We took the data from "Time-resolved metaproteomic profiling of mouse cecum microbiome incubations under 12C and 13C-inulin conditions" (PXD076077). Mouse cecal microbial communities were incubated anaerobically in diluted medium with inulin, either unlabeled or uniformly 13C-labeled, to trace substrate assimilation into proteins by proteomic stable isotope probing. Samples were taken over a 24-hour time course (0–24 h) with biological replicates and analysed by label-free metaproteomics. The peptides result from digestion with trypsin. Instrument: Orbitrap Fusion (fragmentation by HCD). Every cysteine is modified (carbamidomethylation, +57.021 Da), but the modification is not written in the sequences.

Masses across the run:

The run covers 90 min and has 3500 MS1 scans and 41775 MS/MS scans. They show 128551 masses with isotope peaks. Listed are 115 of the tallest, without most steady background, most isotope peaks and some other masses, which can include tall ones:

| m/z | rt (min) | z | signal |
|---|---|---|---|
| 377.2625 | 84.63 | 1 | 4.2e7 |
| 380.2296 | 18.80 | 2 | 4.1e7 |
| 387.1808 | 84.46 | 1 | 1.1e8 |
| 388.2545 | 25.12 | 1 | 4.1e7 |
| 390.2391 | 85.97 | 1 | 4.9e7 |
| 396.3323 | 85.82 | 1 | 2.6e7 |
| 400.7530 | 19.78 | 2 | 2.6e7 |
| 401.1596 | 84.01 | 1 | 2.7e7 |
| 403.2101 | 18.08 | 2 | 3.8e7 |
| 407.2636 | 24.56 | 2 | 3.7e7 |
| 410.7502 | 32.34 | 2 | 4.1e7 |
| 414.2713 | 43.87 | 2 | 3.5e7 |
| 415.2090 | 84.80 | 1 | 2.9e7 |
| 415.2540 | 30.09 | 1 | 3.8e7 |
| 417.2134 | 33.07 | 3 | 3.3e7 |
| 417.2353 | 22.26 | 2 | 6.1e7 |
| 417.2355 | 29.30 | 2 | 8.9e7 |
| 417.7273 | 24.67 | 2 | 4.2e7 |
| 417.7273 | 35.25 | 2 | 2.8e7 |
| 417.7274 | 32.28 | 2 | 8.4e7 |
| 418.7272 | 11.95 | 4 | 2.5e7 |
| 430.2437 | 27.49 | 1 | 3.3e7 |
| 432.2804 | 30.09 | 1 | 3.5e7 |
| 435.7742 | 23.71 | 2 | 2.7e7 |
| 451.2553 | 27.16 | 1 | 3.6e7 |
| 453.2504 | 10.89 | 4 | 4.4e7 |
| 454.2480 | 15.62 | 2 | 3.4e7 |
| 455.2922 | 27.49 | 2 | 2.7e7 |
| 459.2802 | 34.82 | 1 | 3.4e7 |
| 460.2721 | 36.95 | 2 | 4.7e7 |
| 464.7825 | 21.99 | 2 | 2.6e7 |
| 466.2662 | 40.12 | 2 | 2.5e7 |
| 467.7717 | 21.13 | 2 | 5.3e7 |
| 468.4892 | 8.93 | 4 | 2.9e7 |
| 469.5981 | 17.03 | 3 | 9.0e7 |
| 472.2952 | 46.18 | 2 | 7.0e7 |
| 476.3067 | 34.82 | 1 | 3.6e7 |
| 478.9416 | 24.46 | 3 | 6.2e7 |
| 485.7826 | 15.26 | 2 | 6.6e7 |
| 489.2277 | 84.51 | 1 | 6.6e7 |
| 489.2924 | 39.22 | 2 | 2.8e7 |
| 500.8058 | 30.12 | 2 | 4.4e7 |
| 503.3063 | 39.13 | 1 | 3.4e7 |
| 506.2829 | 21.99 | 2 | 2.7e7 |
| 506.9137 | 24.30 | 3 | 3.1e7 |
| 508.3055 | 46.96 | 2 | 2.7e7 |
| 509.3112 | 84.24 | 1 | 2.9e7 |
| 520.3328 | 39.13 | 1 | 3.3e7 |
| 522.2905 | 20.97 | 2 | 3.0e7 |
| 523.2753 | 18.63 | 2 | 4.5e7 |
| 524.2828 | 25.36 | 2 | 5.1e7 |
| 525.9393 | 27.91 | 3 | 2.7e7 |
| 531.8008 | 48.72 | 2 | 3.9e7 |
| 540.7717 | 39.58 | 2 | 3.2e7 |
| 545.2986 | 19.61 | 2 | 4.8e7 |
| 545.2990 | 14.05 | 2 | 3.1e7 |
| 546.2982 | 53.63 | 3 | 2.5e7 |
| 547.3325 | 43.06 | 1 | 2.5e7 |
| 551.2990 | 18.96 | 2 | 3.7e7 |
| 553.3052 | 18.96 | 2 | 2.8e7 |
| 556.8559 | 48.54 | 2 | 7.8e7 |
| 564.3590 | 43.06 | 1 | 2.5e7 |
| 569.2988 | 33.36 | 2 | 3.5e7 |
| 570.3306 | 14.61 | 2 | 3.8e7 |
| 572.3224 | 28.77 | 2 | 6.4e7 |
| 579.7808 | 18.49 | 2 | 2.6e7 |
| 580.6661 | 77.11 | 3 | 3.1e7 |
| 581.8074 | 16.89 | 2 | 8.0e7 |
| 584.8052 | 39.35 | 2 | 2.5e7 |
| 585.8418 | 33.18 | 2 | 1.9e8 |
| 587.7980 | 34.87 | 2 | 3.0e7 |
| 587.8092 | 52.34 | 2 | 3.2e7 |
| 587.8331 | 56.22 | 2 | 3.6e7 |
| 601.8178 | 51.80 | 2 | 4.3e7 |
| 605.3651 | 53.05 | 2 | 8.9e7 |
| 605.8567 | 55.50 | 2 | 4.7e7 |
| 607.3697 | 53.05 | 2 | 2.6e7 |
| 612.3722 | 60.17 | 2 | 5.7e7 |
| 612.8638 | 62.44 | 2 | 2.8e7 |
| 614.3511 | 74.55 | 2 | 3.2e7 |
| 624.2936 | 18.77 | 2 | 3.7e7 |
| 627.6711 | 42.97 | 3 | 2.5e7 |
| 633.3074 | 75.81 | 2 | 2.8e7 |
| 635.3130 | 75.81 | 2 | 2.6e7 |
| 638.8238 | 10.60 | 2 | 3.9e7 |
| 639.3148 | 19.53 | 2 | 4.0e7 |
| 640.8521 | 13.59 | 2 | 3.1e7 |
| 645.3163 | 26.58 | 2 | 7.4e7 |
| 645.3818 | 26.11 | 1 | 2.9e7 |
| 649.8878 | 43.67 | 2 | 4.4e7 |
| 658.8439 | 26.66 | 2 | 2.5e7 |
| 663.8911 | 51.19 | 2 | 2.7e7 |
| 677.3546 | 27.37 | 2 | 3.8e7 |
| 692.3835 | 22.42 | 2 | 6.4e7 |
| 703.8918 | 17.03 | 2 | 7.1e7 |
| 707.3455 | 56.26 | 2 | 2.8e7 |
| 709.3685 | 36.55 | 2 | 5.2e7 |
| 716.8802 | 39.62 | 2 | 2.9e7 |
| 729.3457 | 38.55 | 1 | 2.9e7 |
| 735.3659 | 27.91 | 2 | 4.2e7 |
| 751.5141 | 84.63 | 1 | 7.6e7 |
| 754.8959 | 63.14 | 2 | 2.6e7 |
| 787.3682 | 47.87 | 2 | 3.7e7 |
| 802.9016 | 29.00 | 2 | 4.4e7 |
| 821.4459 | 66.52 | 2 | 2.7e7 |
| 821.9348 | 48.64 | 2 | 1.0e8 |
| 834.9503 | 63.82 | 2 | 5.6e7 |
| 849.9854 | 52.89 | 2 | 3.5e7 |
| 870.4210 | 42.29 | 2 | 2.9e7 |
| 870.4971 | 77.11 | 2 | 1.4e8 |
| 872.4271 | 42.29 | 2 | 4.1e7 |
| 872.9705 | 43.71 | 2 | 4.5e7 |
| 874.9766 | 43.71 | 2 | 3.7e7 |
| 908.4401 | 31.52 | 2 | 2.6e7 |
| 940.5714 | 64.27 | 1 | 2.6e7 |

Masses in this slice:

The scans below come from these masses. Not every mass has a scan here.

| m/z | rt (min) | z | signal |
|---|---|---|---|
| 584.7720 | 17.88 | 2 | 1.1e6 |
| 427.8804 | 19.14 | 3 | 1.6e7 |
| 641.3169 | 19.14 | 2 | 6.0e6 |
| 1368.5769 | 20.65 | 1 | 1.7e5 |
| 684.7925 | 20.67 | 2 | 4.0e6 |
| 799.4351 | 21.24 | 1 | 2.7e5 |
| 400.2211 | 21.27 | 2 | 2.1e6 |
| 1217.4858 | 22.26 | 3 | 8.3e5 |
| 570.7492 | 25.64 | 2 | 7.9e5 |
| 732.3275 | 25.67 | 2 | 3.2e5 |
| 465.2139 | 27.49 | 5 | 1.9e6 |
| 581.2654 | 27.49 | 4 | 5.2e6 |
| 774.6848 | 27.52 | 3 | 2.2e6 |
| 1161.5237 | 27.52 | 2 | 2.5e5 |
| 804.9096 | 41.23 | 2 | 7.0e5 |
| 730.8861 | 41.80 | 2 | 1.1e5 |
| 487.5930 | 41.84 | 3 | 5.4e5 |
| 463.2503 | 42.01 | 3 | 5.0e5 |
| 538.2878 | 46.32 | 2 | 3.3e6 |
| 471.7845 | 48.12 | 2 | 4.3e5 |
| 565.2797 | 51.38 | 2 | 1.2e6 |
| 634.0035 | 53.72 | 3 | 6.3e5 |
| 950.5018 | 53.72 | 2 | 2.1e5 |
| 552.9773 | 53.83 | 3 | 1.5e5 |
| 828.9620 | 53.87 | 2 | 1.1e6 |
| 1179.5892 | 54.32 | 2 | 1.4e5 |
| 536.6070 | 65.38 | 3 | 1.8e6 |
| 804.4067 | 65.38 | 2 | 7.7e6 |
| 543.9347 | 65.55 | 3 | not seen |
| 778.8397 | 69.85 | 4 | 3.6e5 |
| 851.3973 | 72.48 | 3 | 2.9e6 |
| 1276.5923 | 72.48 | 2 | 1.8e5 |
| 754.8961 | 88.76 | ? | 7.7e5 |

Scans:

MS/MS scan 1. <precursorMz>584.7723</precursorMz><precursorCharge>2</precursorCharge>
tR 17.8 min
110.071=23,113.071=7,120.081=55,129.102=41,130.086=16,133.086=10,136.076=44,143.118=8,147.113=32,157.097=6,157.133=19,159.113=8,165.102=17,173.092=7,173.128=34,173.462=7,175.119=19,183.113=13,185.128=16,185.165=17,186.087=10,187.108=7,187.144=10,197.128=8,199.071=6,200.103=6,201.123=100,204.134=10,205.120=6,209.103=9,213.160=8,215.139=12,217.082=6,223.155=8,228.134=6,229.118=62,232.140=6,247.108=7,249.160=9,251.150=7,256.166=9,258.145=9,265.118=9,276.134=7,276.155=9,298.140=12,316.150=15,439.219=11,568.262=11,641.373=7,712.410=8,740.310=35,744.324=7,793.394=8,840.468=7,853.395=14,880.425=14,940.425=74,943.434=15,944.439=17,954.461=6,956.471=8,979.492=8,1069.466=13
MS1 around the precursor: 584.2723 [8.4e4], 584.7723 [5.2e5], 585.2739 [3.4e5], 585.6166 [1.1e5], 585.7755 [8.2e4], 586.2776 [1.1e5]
Fragment matches: 147.113: y1 | 276.155: y2 | 439.219: y3 | 568.262: y4 | 740.310: y6 | 853.395: y7 | 940.425: y8 | 1069.466: y9 | 229.118: b2 | 316.150: b3 | 129.102: y1-18 | 130.086: y1-17 | 258.145: y2-18 | 298.140: b3-18 | 201.123: a2 | 199.071: internal ES-18 | 217.082: internal ES | 136.076: Imm-Y
Peptide call: VESLGDEYEK (confidence 99%)

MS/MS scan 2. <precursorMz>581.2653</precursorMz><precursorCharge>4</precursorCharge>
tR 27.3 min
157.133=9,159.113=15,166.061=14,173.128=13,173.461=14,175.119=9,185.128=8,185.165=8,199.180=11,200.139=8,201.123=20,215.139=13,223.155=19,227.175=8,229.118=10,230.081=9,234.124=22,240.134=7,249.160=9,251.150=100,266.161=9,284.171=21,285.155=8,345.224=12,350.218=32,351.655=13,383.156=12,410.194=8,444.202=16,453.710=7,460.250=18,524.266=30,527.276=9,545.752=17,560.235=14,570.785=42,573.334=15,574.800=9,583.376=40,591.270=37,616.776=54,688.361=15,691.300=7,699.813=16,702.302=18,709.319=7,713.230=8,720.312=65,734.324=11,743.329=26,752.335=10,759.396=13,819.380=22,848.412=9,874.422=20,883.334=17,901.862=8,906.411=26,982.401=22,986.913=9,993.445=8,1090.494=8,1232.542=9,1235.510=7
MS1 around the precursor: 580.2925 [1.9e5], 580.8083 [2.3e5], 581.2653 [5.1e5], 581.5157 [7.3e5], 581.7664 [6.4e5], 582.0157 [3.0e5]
Fragment matches: 284.171: y2 | 444.202: y3 | 591.270: y4 | 720.312: y5 | 819.380: y6 | 410.194: y6^2+ | 906.411: y7 | 453.710: y7^2+ | 993.445: y8 | 1090.494: y9 | 545.752: y9^2+ | 901.862: y16^2+ | 986.913: y18^2+ | 691.300: y19^3+ | 251.150: b2 | 350.218: b3 | 1232.542: b12 | 616.776: b12^2+ | 752.335: b15^2+ | 266.161: y2-18 | 702.302: y5-18 | 351.655: y5-18^2+ | 848.412: b8-18 | 699.813: b14-18^2+ | 743.329: b15-18^2+ | 223.155: a2 | 201.123: internal VE-28 | 229.118: internal VE
Peptide call: LHVGICGEHGGDPSSVEFCHK (confidence 99%)

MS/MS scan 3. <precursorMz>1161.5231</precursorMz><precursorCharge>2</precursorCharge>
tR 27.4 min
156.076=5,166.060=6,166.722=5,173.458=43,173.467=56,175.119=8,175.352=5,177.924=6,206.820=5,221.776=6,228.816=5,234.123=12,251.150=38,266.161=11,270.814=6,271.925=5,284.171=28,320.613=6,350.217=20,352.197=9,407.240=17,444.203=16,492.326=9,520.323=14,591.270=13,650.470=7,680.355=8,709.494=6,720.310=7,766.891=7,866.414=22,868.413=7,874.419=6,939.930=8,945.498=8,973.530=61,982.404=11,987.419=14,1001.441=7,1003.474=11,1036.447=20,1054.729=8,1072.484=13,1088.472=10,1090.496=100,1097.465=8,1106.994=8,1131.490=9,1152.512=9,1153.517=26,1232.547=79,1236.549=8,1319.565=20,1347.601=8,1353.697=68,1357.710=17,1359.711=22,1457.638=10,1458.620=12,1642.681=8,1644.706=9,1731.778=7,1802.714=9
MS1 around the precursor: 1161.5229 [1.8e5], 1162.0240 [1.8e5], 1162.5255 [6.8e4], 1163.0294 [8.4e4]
The same neutral mass as scan 2, in a different charge state and at about the same time. Shared peaks include scan 2's b2, b3, b12, y2, y3, y4, y5 and y9.
Fragment matches: 284.171: y2 | 444.203: y3 | 591.270: y4 | 720.310: y5 | 1090.496: y9 | 1319.565: y12 | 1642.681: y15 | 1802.714: y16 | 1036.447: y19^2+ | 251.150: b2 | 350.217: b3 | 407.240: b4 | 520.323: b5 | 680.355: b6 | 866.414: b8 | 1003.474: b9 | 1232.547: b12 | 1731.778: b17 | 939.930: b18^2+ | 1088.472: b20^2+ | 266.161: y2-18 | 1072.484: y9-18 | 492.326: a5 | 1152.512: p-18^2+
Peptide call: LHVGICGEHGGDPSSVEFCHK (confidence 99%)

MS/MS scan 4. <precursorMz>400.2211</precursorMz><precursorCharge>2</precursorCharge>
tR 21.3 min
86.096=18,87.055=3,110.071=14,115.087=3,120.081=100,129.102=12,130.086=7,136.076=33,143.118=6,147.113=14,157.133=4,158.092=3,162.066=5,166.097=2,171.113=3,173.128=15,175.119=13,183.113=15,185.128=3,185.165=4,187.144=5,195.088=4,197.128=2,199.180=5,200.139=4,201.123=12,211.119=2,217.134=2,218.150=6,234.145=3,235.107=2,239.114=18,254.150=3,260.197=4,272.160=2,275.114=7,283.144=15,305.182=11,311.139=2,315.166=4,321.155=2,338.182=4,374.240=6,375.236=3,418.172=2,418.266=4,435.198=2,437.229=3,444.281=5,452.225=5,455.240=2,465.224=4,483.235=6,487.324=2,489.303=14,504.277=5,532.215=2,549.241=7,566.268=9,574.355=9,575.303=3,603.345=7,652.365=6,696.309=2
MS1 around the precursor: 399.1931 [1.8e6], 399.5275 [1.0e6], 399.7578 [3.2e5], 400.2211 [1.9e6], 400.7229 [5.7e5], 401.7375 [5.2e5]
Fragment matches: 147.113: y1 | 218.150: y2 | 305.182: y3 | 418.266: y4 | 489.303: y5 | 652.365: y6 | 311.139: b2 | 129.102: y1-18 | 130.086: y1-17 | 200.139: y2-18 | 201.123: y2-17 | 283.144: a2 | 157.133: internal AL-28 | 185.128: internal AL | 235.107: internal YA | 254.150: internal ALS-18 | 272.160: internal ALS | 86.096: Imm-L/I | 120.081: Imm-F | 136.076: Imm-Y
Peptide call: FYALSAK (confidence 95%)

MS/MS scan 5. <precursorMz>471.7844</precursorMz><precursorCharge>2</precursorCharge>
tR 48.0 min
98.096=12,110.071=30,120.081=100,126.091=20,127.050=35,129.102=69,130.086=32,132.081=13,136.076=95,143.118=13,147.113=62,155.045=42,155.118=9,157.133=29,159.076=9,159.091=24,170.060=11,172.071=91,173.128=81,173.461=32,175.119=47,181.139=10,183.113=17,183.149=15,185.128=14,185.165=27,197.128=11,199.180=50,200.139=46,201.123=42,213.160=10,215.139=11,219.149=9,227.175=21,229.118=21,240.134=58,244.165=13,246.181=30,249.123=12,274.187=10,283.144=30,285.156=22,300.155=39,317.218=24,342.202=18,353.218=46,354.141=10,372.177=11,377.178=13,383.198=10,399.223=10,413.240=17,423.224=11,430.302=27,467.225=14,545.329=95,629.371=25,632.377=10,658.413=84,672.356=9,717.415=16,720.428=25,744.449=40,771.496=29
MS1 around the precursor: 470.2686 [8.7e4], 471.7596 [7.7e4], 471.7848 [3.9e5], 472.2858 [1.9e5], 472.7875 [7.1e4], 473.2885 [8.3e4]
Fragment matches: 147.113: y1 | 317.218: y3 | 430.302: y4 | 545.329: y5 | 658.413: y6 | 771.496: y7 | 172.071: b2 | 285.156: b3 | 129.102: y1-18 | 130.086: y1-17 | 155.045: b2-17 | 342.202: internal ILD | 399.223: internal GILD
Peptide call: NGILDLGIK (confidence 45%) / NIGLDLGIK (confidence 15%) / NIGIDLGIK (confidence 15%) / none of these (confidence 25%)

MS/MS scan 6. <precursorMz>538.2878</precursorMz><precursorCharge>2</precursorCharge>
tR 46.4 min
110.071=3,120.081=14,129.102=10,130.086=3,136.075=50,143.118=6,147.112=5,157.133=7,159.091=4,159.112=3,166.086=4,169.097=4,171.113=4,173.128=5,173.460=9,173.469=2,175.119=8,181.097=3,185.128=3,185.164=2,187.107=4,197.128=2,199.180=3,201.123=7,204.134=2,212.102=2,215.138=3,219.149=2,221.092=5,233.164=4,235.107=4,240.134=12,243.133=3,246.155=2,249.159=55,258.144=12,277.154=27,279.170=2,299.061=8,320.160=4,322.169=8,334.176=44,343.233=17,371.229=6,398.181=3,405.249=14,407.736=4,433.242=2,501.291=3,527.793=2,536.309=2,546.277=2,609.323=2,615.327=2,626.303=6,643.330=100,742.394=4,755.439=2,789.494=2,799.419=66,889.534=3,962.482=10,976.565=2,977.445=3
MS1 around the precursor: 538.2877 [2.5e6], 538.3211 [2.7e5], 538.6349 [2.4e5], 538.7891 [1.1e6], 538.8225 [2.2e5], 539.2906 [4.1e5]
Fragment matches: 175.119: y1 | 246.155: y2 | 546.277: y4 | 643.330: y5 | 322.169: y5^2+ | 742.394: y6 | 799.419: y7 | 962.482: y8 | 277.154: b2 | 334.176: b3 | 433.242: b4 | 626.303: y5-17 | 249.159: a2 | 405.249: a4 | 197.128: internal VP | 212.102: internal PN | 221.092: internal YG | 320.160: internal YGV | 398.181: internal PNW | 136.075: Imm-Y | 159.091: Imm-W
Peptide call: LYGVPNWAR (confidence 99%)

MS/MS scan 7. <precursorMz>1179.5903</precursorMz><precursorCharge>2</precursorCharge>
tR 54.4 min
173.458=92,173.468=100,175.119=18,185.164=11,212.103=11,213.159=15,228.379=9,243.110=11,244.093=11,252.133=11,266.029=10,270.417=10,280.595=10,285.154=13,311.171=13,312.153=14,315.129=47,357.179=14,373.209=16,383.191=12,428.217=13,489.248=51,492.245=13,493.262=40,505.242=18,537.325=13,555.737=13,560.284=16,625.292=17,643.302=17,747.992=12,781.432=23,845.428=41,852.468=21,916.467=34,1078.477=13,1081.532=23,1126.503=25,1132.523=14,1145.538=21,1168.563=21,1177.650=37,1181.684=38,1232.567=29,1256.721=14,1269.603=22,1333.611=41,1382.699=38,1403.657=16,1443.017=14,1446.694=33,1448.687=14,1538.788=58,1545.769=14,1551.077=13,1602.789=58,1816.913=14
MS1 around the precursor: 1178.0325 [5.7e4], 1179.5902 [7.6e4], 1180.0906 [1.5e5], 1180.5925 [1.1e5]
Fragment matches: 175.119: y1 | 845.428: y8 | 916.467: y9 | 1145.538: y12 | 1232.567: y13 | 1333.611: y14 | 1446.694: y15 | 1545.769: y16 | 1602.789: y17 | 1816.913: y19 | 315.129: b3 | 428.217: b4 | 643.302: b6 | 781.432: y8-64 | 852.468: y9-64 | 1081.532: y12-64 | 1168.563: y13-64 | 1382.699: y15-64 | 1538.788: y17-64 | 625.292: b6-18 | 244.093: internal GDA | 357.179: internal NEI
Peptide call: ANEINTIGVLTSGGDAPGM[+15.9949]NAAIR (confidence 98%)

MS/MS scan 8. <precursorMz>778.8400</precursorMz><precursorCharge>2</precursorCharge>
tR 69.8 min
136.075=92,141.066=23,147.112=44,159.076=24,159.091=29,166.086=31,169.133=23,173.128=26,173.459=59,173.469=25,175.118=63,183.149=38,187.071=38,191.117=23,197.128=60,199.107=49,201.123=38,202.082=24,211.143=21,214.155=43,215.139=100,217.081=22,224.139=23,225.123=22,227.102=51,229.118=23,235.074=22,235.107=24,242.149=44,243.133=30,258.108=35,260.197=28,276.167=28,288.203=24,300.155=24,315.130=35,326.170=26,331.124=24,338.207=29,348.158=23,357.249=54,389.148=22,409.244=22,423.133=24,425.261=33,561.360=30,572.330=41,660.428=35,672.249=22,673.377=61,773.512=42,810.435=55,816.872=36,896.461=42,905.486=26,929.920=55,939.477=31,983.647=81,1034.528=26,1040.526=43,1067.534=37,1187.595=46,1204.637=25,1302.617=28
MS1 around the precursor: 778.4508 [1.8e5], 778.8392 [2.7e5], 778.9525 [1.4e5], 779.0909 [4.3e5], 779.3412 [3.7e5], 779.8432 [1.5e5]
Fragment matches: no ion series assigned
Peptide call: no peptide assigned

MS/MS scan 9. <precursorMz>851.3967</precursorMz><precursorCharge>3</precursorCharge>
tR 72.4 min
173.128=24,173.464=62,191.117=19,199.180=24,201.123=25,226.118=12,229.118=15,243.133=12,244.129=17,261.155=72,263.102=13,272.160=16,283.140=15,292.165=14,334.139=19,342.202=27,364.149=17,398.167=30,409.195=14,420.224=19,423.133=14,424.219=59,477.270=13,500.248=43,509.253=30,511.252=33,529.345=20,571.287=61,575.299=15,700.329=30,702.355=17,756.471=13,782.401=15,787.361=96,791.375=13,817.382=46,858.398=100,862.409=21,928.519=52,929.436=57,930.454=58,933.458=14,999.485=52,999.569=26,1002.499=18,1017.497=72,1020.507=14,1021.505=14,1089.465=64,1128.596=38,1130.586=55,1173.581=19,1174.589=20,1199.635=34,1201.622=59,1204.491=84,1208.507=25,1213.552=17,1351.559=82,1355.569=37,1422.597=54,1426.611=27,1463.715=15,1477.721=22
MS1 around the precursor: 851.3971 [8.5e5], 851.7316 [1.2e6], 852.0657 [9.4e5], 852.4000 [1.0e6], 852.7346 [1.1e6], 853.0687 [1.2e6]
Fragment matches: 261.155: y2 | 424.219: y3 | 571.287: y4 | 700.329: y5 | 787.361: y6 | 858.398: y7 | 929.436: y8 | 1089.465: y9 | 1204.491: y10 | 1351.559: y11 | 1422.597: y12 | 420.224: b4 | 702.355: b7 | 817.382: b8 | 409.195: b8^2+ | 1017.497: b10 | 509.253: b10^2+ | 1130.586: b11 | 1201.622: b12 | 1463.715: b14 | 244.129: y2-17 | 500.248: b5-17 | 999.485: b10-18 | 173.128: internal IS-28 | 201.123: internal IS | 229.118: internal DI | 263.102: internal FD | 272.160: internal SIA | 283.140: internal PGQ | 292.165: internal YK | 334.139: internal AFD | 364.149: internal SEF | 398.167: internal PGQD | 423.133: internal FDC | 511.252: internal PGQDI
Peptide call: AGYKPGQDISIAFDCAASEFYNK (confidence 99%)

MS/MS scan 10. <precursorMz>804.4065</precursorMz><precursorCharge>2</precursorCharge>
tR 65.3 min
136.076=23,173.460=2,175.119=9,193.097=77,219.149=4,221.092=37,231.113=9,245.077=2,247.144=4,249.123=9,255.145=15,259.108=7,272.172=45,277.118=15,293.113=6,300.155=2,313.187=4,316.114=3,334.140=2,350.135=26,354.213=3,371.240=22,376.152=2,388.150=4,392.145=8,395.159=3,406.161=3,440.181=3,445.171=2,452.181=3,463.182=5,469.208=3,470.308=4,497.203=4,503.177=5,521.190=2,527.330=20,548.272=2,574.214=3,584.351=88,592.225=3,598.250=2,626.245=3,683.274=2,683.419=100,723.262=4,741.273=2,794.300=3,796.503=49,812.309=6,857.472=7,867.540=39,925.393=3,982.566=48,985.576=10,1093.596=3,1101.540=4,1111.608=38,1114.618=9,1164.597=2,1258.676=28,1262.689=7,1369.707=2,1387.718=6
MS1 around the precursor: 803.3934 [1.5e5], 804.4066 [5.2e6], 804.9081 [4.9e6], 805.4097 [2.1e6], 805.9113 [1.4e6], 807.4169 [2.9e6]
Fragment matches: 175.119: y1 | 272.172: y2 | 371.240: y3 | 470.308: y4 | 527.330: y5 | 584.351: y6 | 683.419: y7 | 796.503: y8 | 867.540: y9 | 982.566: y10 | 1111.608: y11 | 1258.676: y12 | 1387.718: y13 | 221.092: b2 | 350.135: b3 | 497.203: b4 | 626.245: b5 | 741.273: b6 | 812.309: b7 | 925.393: b8 | 255.145: y2-17 | 354.213: y3-17 | 1093.596: y11-18 | 1369.707: y13-18 | 723.262: b6-18 | 794.300: b7-18 | 193.097: a2 | 469.208: a4 | 598.250: a5 | 245.077: internal ED | 249.123: internal EF-28 | 259.108: internal EF-18 | 277.118: internal EF | 293.113: internal YE | 300.155: internal DAI | 313.187: internal VGGV | 316.114: internal EDA | 388.150: internal EFE-18 | 392.145: internal FED | 406.161: internal EFE | 440.181: internal YEF | 463.182: internal FEDA | 521.190: internal EFED | 136.076: Imm-Y
Peptide call: GYEFEDAIVGGVVPR (confidence 99%)

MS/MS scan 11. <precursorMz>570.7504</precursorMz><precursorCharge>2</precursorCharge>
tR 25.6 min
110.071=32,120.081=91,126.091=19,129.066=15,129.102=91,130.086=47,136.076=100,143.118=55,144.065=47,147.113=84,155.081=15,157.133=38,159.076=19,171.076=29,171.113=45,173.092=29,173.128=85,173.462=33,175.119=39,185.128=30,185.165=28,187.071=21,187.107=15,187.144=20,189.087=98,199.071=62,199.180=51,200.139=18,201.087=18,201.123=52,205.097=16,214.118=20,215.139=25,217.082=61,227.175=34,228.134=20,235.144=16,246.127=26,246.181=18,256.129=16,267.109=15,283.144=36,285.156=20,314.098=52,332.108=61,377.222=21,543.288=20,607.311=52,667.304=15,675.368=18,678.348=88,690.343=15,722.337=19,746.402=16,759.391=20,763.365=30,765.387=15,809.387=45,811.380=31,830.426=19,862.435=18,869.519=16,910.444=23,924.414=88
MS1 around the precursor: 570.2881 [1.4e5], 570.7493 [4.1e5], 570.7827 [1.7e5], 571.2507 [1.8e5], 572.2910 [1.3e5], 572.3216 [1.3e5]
Fragment matches: 147.113: y1 | 246.181: y2 | 377.222: y3 | 607.311: y5 | 678.348: y6 | 809.387: y7 | 924.414: y8 | 217.082: b2 | 332.108: b3 | 129.102: y1-18 | 130.086: y1-17 | 199.071: b2-18 | 314.098: b3-18 | 189.087: a2
Peptide call: DTDMATEMVK (confidence 99%)

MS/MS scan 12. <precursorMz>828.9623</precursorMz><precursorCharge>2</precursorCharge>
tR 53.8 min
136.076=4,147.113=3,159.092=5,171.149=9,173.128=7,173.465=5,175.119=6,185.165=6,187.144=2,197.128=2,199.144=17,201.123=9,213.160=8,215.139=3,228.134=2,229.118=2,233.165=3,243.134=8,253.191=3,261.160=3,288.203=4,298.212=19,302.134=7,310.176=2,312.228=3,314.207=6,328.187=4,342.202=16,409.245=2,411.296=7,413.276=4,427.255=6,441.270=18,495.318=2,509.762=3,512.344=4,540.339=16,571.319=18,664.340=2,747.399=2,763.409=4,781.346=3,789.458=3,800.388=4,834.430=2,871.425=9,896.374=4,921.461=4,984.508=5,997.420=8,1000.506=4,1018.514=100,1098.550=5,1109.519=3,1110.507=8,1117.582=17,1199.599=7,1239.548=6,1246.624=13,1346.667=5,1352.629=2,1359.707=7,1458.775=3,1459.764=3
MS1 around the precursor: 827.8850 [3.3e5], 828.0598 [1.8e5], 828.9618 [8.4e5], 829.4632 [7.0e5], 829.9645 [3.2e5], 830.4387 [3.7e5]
Fragment matches: 175.119: y1 | 288.203: y2 | 747.399: y7 | 834.430: y8 | 921.461: y9 | 1018.514: y10 | 509.762: y10^2+ | 1117.582: y11 | 1246.624: y12 | 1359.707: y13 | 1458.775: y14 | 199.144: b2 | 298.212: b3 | 411.296: b4 | 540.339: b5 | 1000.506: y10-18 | 171.149: a2 | 512.344: a5 | 185.165: internal VL-28 | 197.128: internal VP | 201.123: internal EV-28 | 213.160: internal VL | 215.139: internal LE-28 | 229.118: internal EV | 243.134: internal LE | 312.228: internal VVL | 342.202: internal VLE | 441.270: internal VVLE
Peptide call: VVVLEVPSSGSVSELR (confidence 99%)

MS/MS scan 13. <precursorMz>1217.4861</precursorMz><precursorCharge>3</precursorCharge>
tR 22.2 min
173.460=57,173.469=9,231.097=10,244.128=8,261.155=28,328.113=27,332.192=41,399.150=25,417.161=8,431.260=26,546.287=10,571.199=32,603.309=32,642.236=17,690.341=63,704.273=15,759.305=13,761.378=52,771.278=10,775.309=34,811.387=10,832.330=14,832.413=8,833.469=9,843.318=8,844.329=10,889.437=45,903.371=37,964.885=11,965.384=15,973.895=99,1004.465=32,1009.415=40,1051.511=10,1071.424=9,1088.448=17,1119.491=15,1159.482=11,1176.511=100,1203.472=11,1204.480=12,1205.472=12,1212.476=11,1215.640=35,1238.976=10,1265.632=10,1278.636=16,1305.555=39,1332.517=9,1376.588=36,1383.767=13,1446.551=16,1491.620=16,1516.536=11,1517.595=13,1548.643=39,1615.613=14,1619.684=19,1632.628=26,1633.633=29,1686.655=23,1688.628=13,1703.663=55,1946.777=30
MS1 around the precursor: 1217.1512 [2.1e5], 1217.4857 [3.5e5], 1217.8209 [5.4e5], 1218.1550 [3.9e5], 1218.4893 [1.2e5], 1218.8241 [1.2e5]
Fragment matches: no ion series assigned
Peptide call: unassigned

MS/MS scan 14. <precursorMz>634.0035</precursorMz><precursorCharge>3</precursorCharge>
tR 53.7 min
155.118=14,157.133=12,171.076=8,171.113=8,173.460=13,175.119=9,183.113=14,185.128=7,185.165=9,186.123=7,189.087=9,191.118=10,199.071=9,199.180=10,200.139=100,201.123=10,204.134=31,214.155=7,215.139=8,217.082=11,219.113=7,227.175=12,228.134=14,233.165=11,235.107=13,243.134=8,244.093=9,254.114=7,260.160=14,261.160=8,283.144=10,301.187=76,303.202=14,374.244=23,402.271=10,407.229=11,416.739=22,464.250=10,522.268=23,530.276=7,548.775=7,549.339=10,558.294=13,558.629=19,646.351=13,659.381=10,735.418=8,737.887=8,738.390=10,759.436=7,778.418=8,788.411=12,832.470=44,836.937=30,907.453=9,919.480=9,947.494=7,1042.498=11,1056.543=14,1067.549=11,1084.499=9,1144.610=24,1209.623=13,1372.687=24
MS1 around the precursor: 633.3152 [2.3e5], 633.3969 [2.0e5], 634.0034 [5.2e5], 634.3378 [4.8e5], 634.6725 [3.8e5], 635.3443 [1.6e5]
Fragment matches: 204.134: y2 | 301.187: y3 | 464.250: y4 | 919.480: y8 | 1056.543: y9 | 737.887: y13^2+ | 788.411: y14^2+ | 836.937: y15^2+ | 558.294: y15^3+ | 228.134: b2 | 186.123: y2-18 | 200.139: a2 | 558.629: y15^3+ iso1 | 738.390: y13^2+ iso1
Peptide call: NIPTGTFIHNVELYPGK (confidence 99%)
Likely also present: ESTDPWFVVGK (2+, m/z 632.81): 217.082: b2 | 303.202: y3 | 402.271: y4 | 549.339: y5 | 735.418: y6 | 832.470: y7 | 947.494: y8

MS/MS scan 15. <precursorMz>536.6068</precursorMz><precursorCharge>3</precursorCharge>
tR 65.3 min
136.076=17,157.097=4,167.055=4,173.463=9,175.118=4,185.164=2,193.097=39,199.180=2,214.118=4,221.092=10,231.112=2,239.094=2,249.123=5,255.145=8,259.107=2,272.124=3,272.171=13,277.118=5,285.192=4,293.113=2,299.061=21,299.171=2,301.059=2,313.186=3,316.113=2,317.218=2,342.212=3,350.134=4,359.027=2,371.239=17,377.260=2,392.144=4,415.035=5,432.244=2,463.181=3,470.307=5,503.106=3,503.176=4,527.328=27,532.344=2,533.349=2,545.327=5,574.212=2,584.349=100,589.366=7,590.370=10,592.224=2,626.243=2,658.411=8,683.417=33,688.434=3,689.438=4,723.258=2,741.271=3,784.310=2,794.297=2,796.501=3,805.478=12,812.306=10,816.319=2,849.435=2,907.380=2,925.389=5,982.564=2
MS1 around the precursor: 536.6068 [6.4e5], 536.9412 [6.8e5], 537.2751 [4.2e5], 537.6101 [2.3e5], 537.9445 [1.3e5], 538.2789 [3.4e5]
Same neutral mass as scan 10, at another charge and at about the same time. The peaks in common include scan 10's y2, y3, y4, y5, y6, y7, y8 and y10.
Fragment matches: 175.118: y1 | 272.171: y2 | 371.239: y3 | 470.307: y4 | 527.328: y5 | 584.349: y6 | 683.417: y7 | 342.212: y7^2+ | 796.501: y8 | 982.564: y10 | 221.092: b2 | 350.134: b3 | 626.243: b5 | 741.271: b6 | 812.306: b7 | 925.389: b8 | 255.145: y2-17 | 723.258: b6-18 | 794.297: b7-18 | 907.380: b8-18 | 193.097: a2 | 784.310: a7 | 157.097: internal VG | 214.118: internal VGG | 249.123: internal EF-28 | 259.107: internal EF-18 | 277.118: internal EF | 293.113: internal YE | 313.186: internal VGGV | 316.113: internal EDA | 392.144: internal FED | 463.181: internal FEDA | 136.076: Imm-Y
Peptide call: GYEFEDAIVGGVVPR (confidence 99%)

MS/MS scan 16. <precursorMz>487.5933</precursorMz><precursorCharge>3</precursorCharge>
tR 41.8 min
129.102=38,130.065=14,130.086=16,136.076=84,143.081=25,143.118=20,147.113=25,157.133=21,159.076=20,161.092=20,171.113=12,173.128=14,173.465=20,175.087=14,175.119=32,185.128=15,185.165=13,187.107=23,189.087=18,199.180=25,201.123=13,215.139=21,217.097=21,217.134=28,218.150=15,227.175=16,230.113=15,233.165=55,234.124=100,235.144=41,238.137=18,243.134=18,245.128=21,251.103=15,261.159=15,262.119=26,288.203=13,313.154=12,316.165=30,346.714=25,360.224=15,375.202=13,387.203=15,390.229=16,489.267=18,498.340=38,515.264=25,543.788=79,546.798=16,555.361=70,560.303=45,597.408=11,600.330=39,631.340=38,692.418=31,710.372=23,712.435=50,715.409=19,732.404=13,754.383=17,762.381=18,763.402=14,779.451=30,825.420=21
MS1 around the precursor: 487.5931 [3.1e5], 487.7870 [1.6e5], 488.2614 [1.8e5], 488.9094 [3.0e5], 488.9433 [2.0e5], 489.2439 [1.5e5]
Fragment matches: 175.119: y1 | 288.203: y2 | 498.340: y4 | 555.361: y5 | 692.418: y6 | 346.714: y6^2+ | 779.451: y7 | 390.229: y7^2+ | 543.788: y10^2+ | 600.330: y11^2+ | 262.119: b2 | 375.202: b3 | 234.124: a2 | 136.076: Imm-Y
Peptide call: NFIGSYSHGPLLR (confidence 99%)

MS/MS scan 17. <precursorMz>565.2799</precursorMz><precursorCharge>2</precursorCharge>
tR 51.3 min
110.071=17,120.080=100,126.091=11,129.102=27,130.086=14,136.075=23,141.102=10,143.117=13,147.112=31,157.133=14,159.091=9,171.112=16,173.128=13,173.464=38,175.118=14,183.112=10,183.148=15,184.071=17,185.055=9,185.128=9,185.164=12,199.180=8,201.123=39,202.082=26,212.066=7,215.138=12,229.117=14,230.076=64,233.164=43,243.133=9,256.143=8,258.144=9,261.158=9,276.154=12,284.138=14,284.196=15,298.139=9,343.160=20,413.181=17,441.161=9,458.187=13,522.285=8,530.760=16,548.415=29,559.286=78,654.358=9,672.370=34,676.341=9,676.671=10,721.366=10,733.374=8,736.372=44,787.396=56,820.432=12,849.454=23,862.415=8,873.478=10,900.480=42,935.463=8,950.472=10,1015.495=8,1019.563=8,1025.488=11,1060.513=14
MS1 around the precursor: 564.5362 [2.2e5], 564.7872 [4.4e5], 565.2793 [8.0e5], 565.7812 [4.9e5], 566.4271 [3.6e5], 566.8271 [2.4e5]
Fragment matches: 147.112: y1 | 276.154: y2 | 559.286: y4 | 672.370: y5 | 787.396: y6 | 900.480: y7 | 230.076: b2 | 343.160: b3 | 458.187: b4 | 129.102: y1-18 | 130.086: y1-17 | 258.144: y2-18 | 654.358: y5-18 | 212.066: b2-18 | 441.161: b4-17 | 202.082: a2 | 413.181: internal PWE | 159.091: Imm-W
Peptide call: NDLDLPWEK (confidence 99%)

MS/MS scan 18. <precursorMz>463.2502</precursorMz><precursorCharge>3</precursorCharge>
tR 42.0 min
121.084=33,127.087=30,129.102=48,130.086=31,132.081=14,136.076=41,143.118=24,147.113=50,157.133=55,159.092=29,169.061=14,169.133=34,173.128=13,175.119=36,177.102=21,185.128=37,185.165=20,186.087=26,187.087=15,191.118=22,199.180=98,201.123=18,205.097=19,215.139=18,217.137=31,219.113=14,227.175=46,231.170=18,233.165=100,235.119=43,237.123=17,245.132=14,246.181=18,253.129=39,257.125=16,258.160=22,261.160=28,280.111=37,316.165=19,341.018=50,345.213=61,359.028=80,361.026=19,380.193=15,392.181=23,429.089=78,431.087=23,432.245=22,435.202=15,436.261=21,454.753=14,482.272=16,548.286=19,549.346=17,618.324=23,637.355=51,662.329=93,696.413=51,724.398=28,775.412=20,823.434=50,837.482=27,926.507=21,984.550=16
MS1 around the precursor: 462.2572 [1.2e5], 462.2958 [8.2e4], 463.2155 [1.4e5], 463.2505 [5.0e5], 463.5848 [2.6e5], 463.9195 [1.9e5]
Fragment matches: 147.113: y1 | 345.213: y3 | 482.272: y4 | 724.398: y6 | 837.482: y7 | 984.550: y8 | 205.097: b2 | 129.102: y1-18 | 130.086: y1-17 | 187.087: b2-18 | 177.102: a2
Peptide call: FGQAFLELHPTK (confidence 90%)

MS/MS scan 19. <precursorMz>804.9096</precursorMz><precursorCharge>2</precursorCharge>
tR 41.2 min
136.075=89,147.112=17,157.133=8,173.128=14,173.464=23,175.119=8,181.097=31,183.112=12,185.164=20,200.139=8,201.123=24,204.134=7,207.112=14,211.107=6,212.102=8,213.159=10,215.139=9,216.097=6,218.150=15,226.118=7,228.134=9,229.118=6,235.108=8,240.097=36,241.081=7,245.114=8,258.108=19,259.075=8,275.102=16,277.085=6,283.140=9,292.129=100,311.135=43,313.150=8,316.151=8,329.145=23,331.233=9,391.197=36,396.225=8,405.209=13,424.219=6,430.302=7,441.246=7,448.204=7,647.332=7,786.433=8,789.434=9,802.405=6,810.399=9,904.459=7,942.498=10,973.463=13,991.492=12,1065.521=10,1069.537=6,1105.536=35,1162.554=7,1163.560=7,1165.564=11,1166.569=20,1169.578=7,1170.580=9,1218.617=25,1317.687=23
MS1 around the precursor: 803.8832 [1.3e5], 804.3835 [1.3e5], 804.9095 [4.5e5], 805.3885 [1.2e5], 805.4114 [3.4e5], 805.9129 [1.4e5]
Fragment matches: 147.112: y1 | 218.150: y2 | 331.233: y3 | 430.302: y4 | 1317.687: y12 | 292.129: b2 | 405.209: b3 | 200.139: y2-18 | 201.123: y2-17 | 275.102: b2-17 | 136.075: Imm-Y
Peptide call: YQLINSDTEDVLAK (confidence 90%)

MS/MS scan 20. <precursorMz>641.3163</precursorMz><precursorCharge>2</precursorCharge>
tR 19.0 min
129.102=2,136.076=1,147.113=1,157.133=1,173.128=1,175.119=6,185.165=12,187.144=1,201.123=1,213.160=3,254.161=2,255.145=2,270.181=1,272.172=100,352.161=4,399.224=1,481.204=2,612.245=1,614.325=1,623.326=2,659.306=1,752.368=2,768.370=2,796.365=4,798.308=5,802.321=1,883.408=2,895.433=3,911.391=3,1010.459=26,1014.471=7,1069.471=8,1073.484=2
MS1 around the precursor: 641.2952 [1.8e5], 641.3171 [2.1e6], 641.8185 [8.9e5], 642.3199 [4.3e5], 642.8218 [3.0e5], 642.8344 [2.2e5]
Fragment matches: 175.119: y1 | 272.172: y2 | 623.326: y5 | 752.368: y6 | 883.408: y7 | 1069.471: y9 | 213.160: b2 | 270.181: b3 | 399.224: b4 | 659.306: b6 | 796.365: b7 | 895.433: b8 | 1010.459: b9 | 254.161: y2-18 | 255.145: y2-17 | 185.165: a2 | 768.370: a7 | 352.161: internal HVD | 481.204: internal EHVD
Peptide call: VIGEMEHVDPR (confidence 99%)

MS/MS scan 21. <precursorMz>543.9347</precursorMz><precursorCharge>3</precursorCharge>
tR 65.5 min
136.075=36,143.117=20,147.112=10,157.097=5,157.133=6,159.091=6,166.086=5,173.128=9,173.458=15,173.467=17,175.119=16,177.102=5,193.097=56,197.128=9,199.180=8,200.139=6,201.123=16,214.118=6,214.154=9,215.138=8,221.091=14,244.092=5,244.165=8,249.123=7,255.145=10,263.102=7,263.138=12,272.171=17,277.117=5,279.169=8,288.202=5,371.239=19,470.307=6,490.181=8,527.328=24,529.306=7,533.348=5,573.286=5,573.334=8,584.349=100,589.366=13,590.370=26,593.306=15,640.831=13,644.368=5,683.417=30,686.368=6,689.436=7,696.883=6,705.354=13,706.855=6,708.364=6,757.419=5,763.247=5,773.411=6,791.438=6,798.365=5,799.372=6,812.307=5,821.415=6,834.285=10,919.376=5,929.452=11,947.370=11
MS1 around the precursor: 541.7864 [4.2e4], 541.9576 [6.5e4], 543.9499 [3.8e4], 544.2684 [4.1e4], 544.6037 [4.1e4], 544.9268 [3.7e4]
Compared with scan 15, this peptide measures about 21.98 Da heavier. Recurring here: that scan's b2, y1, y2, y3, y4, y5, y6 and y7. Shifted by that mass: scan 15's b6 to 763.247, b7 to 834.285, b8 to 947.370.
Fragment matches: 175.119: y1 | 272.171: y2 | 371.239: y3 | 470.307: y4 | 527.328: y5 | 584.349: y6 | 683.417: y7 | 640.831: y12^2+ | 705.354: y13^2+ | 221.091: b2 | 763.247: b6 | 834.285: b7 | 947.370: b8 | 255.145: y2-17 | 193.097: a2 | 919.376: a8 | 157.097: internal VG | 197.128: internal VP | 214.118: internal VGG | 249.123: internal EF-28 | 277.117: internal EF | 136.075: Imm-Y
Peptide call: GYEFEDAIVGGVVPR with a sodium ion in place of a proton (+21.982 Da); the site is not settled (confidence 90%)

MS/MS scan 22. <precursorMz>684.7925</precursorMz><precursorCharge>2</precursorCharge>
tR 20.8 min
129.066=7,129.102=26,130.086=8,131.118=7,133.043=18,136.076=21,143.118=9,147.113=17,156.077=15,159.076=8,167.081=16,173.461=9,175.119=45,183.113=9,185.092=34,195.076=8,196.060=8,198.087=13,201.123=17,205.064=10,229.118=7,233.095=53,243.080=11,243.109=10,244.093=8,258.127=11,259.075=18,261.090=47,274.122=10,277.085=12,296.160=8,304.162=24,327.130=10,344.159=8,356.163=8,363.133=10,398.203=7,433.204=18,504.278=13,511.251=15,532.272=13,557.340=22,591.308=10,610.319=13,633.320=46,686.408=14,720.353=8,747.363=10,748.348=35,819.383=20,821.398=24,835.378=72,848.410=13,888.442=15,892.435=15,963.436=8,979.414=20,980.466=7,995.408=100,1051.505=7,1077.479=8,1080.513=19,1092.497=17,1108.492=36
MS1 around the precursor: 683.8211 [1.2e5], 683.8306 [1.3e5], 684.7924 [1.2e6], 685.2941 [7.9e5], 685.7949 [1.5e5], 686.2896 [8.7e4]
Fragment matches: 175.119: y1 | 304.162: y2 | 433.204: y3 | 532.272: y4 | 633.320: y5 | 748.348: y6 | 835.378: y7 | 995.408: y8 | 1108.492: y9 | 261.090: b2 | 243.080: b2-18 | 356.163: b3-18 | 233.095: a2 | 183.113: internal TV-18 | 201.123: internal TV | 229.118: internal VE | 274.122: internal IC | 133.043: Imm-C(cam)
Peptide call: EMICSDTVEER (confidence 85%) / none of these (confidence 15%)

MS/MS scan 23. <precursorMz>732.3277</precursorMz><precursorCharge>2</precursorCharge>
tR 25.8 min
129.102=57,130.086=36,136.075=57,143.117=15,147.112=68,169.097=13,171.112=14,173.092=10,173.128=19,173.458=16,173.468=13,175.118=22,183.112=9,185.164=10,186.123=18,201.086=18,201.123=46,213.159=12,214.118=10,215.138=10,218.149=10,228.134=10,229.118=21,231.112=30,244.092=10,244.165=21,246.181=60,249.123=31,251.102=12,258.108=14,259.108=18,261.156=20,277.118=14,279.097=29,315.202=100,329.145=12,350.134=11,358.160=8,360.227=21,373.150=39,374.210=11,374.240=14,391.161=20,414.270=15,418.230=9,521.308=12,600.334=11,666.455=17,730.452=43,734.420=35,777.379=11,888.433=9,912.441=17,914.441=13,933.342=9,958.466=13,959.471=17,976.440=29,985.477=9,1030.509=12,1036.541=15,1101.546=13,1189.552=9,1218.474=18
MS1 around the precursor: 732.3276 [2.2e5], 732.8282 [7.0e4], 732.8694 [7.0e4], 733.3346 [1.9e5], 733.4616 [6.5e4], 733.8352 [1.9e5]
Fragment matches: 147.112: y1 | 246.181: y2 | 418.230: y4 | 777.379: y7 | 914.441: y8 | 985.477: y9 | 279.097: b2 | 350.134: b3 | 933.342: b8 | 1218.474: b11 | 129.102: y1-18 | 130.086: y1-17 | 251.102: a2 | 136.075: Imm-Y
Peptide call: YDAEAHDMIGDVK (confidence 99%)

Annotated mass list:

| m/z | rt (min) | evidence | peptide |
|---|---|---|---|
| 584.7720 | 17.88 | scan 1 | VESLGDEYEK |
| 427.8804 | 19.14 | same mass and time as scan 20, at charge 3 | VIGEMEHVDPR |
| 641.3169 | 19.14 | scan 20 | VIGEMEHVDPR |
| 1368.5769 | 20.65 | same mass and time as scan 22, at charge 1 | EMICSDTVEER |
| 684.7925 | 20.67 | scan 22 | EMICSDTVEER |
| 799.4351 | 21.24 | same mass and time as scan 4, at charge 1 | FYALSAK |
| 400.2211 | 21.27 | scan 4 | FYALSAK |
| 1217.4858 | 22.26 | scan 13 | unknown |
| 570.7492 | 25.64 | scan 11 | DTDMATEMVK |
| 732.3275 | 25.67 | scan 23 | YDAEAHDMIGDVK |
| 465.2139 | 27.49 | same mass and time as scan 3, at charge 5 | LHVGICGEHGGDPSSVEFCHK |
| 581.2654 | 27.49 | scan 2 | LHVGICGEHGGDPSSVEFCHK |
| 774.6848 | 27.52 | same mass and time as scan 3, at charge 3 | LHVGICGEHGGDPSSVEFCHK |
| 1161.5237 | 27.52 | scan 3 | LHVGICGEHGGDPSSVEFCHK |
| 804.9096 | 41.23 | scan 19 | YQLINSDTEDVLAK |
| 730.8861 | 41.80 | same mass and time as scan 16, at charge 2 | NFIGSYSHGPLLR |
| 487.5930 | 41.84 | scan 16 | NFIGSYSHGPLLR |
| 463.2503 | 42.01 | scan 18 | FGQAFLELHPTK |
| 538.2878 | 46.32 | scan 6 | LYGVPNWAR |
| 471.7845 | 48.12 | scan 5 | NGILDLGIK (only a guess) |
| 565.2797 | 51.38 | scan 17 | NDLDLPWEK |
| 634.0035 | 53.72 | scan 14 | NIPTGTFIHNVELYPGK |
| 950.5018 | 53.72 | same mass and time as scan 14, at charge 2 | NIPTGTFIHNVELYPGK |
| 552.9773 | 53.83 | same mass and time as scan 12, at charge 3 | VVVLEVPSSGSVSELR |
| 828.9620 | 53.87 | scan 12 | VVVLEVPSSGSVSELR |
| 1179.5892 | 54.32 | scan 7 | ANEINTIGVLTSGGDAPGM[+15.9949]NAAIR |
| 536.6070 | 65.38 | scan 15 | GYEFEDAIVGGVVPR |
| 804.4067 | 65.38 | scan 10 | GYEFEDAIVGGVVPR |
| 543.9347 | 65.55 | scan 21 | GYEFEDAIVGGVVPR + a sodium ion in place of a proton (+21.982 Da) (site open) |
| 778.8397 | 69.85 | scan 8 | unknown |
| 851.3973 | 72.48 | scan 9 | AGYKPGQDISIAFDCAASEFYNK |
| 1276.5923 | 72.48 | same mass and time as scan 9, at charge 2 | AGYKPGQDISIAFDCAASEFYNK |
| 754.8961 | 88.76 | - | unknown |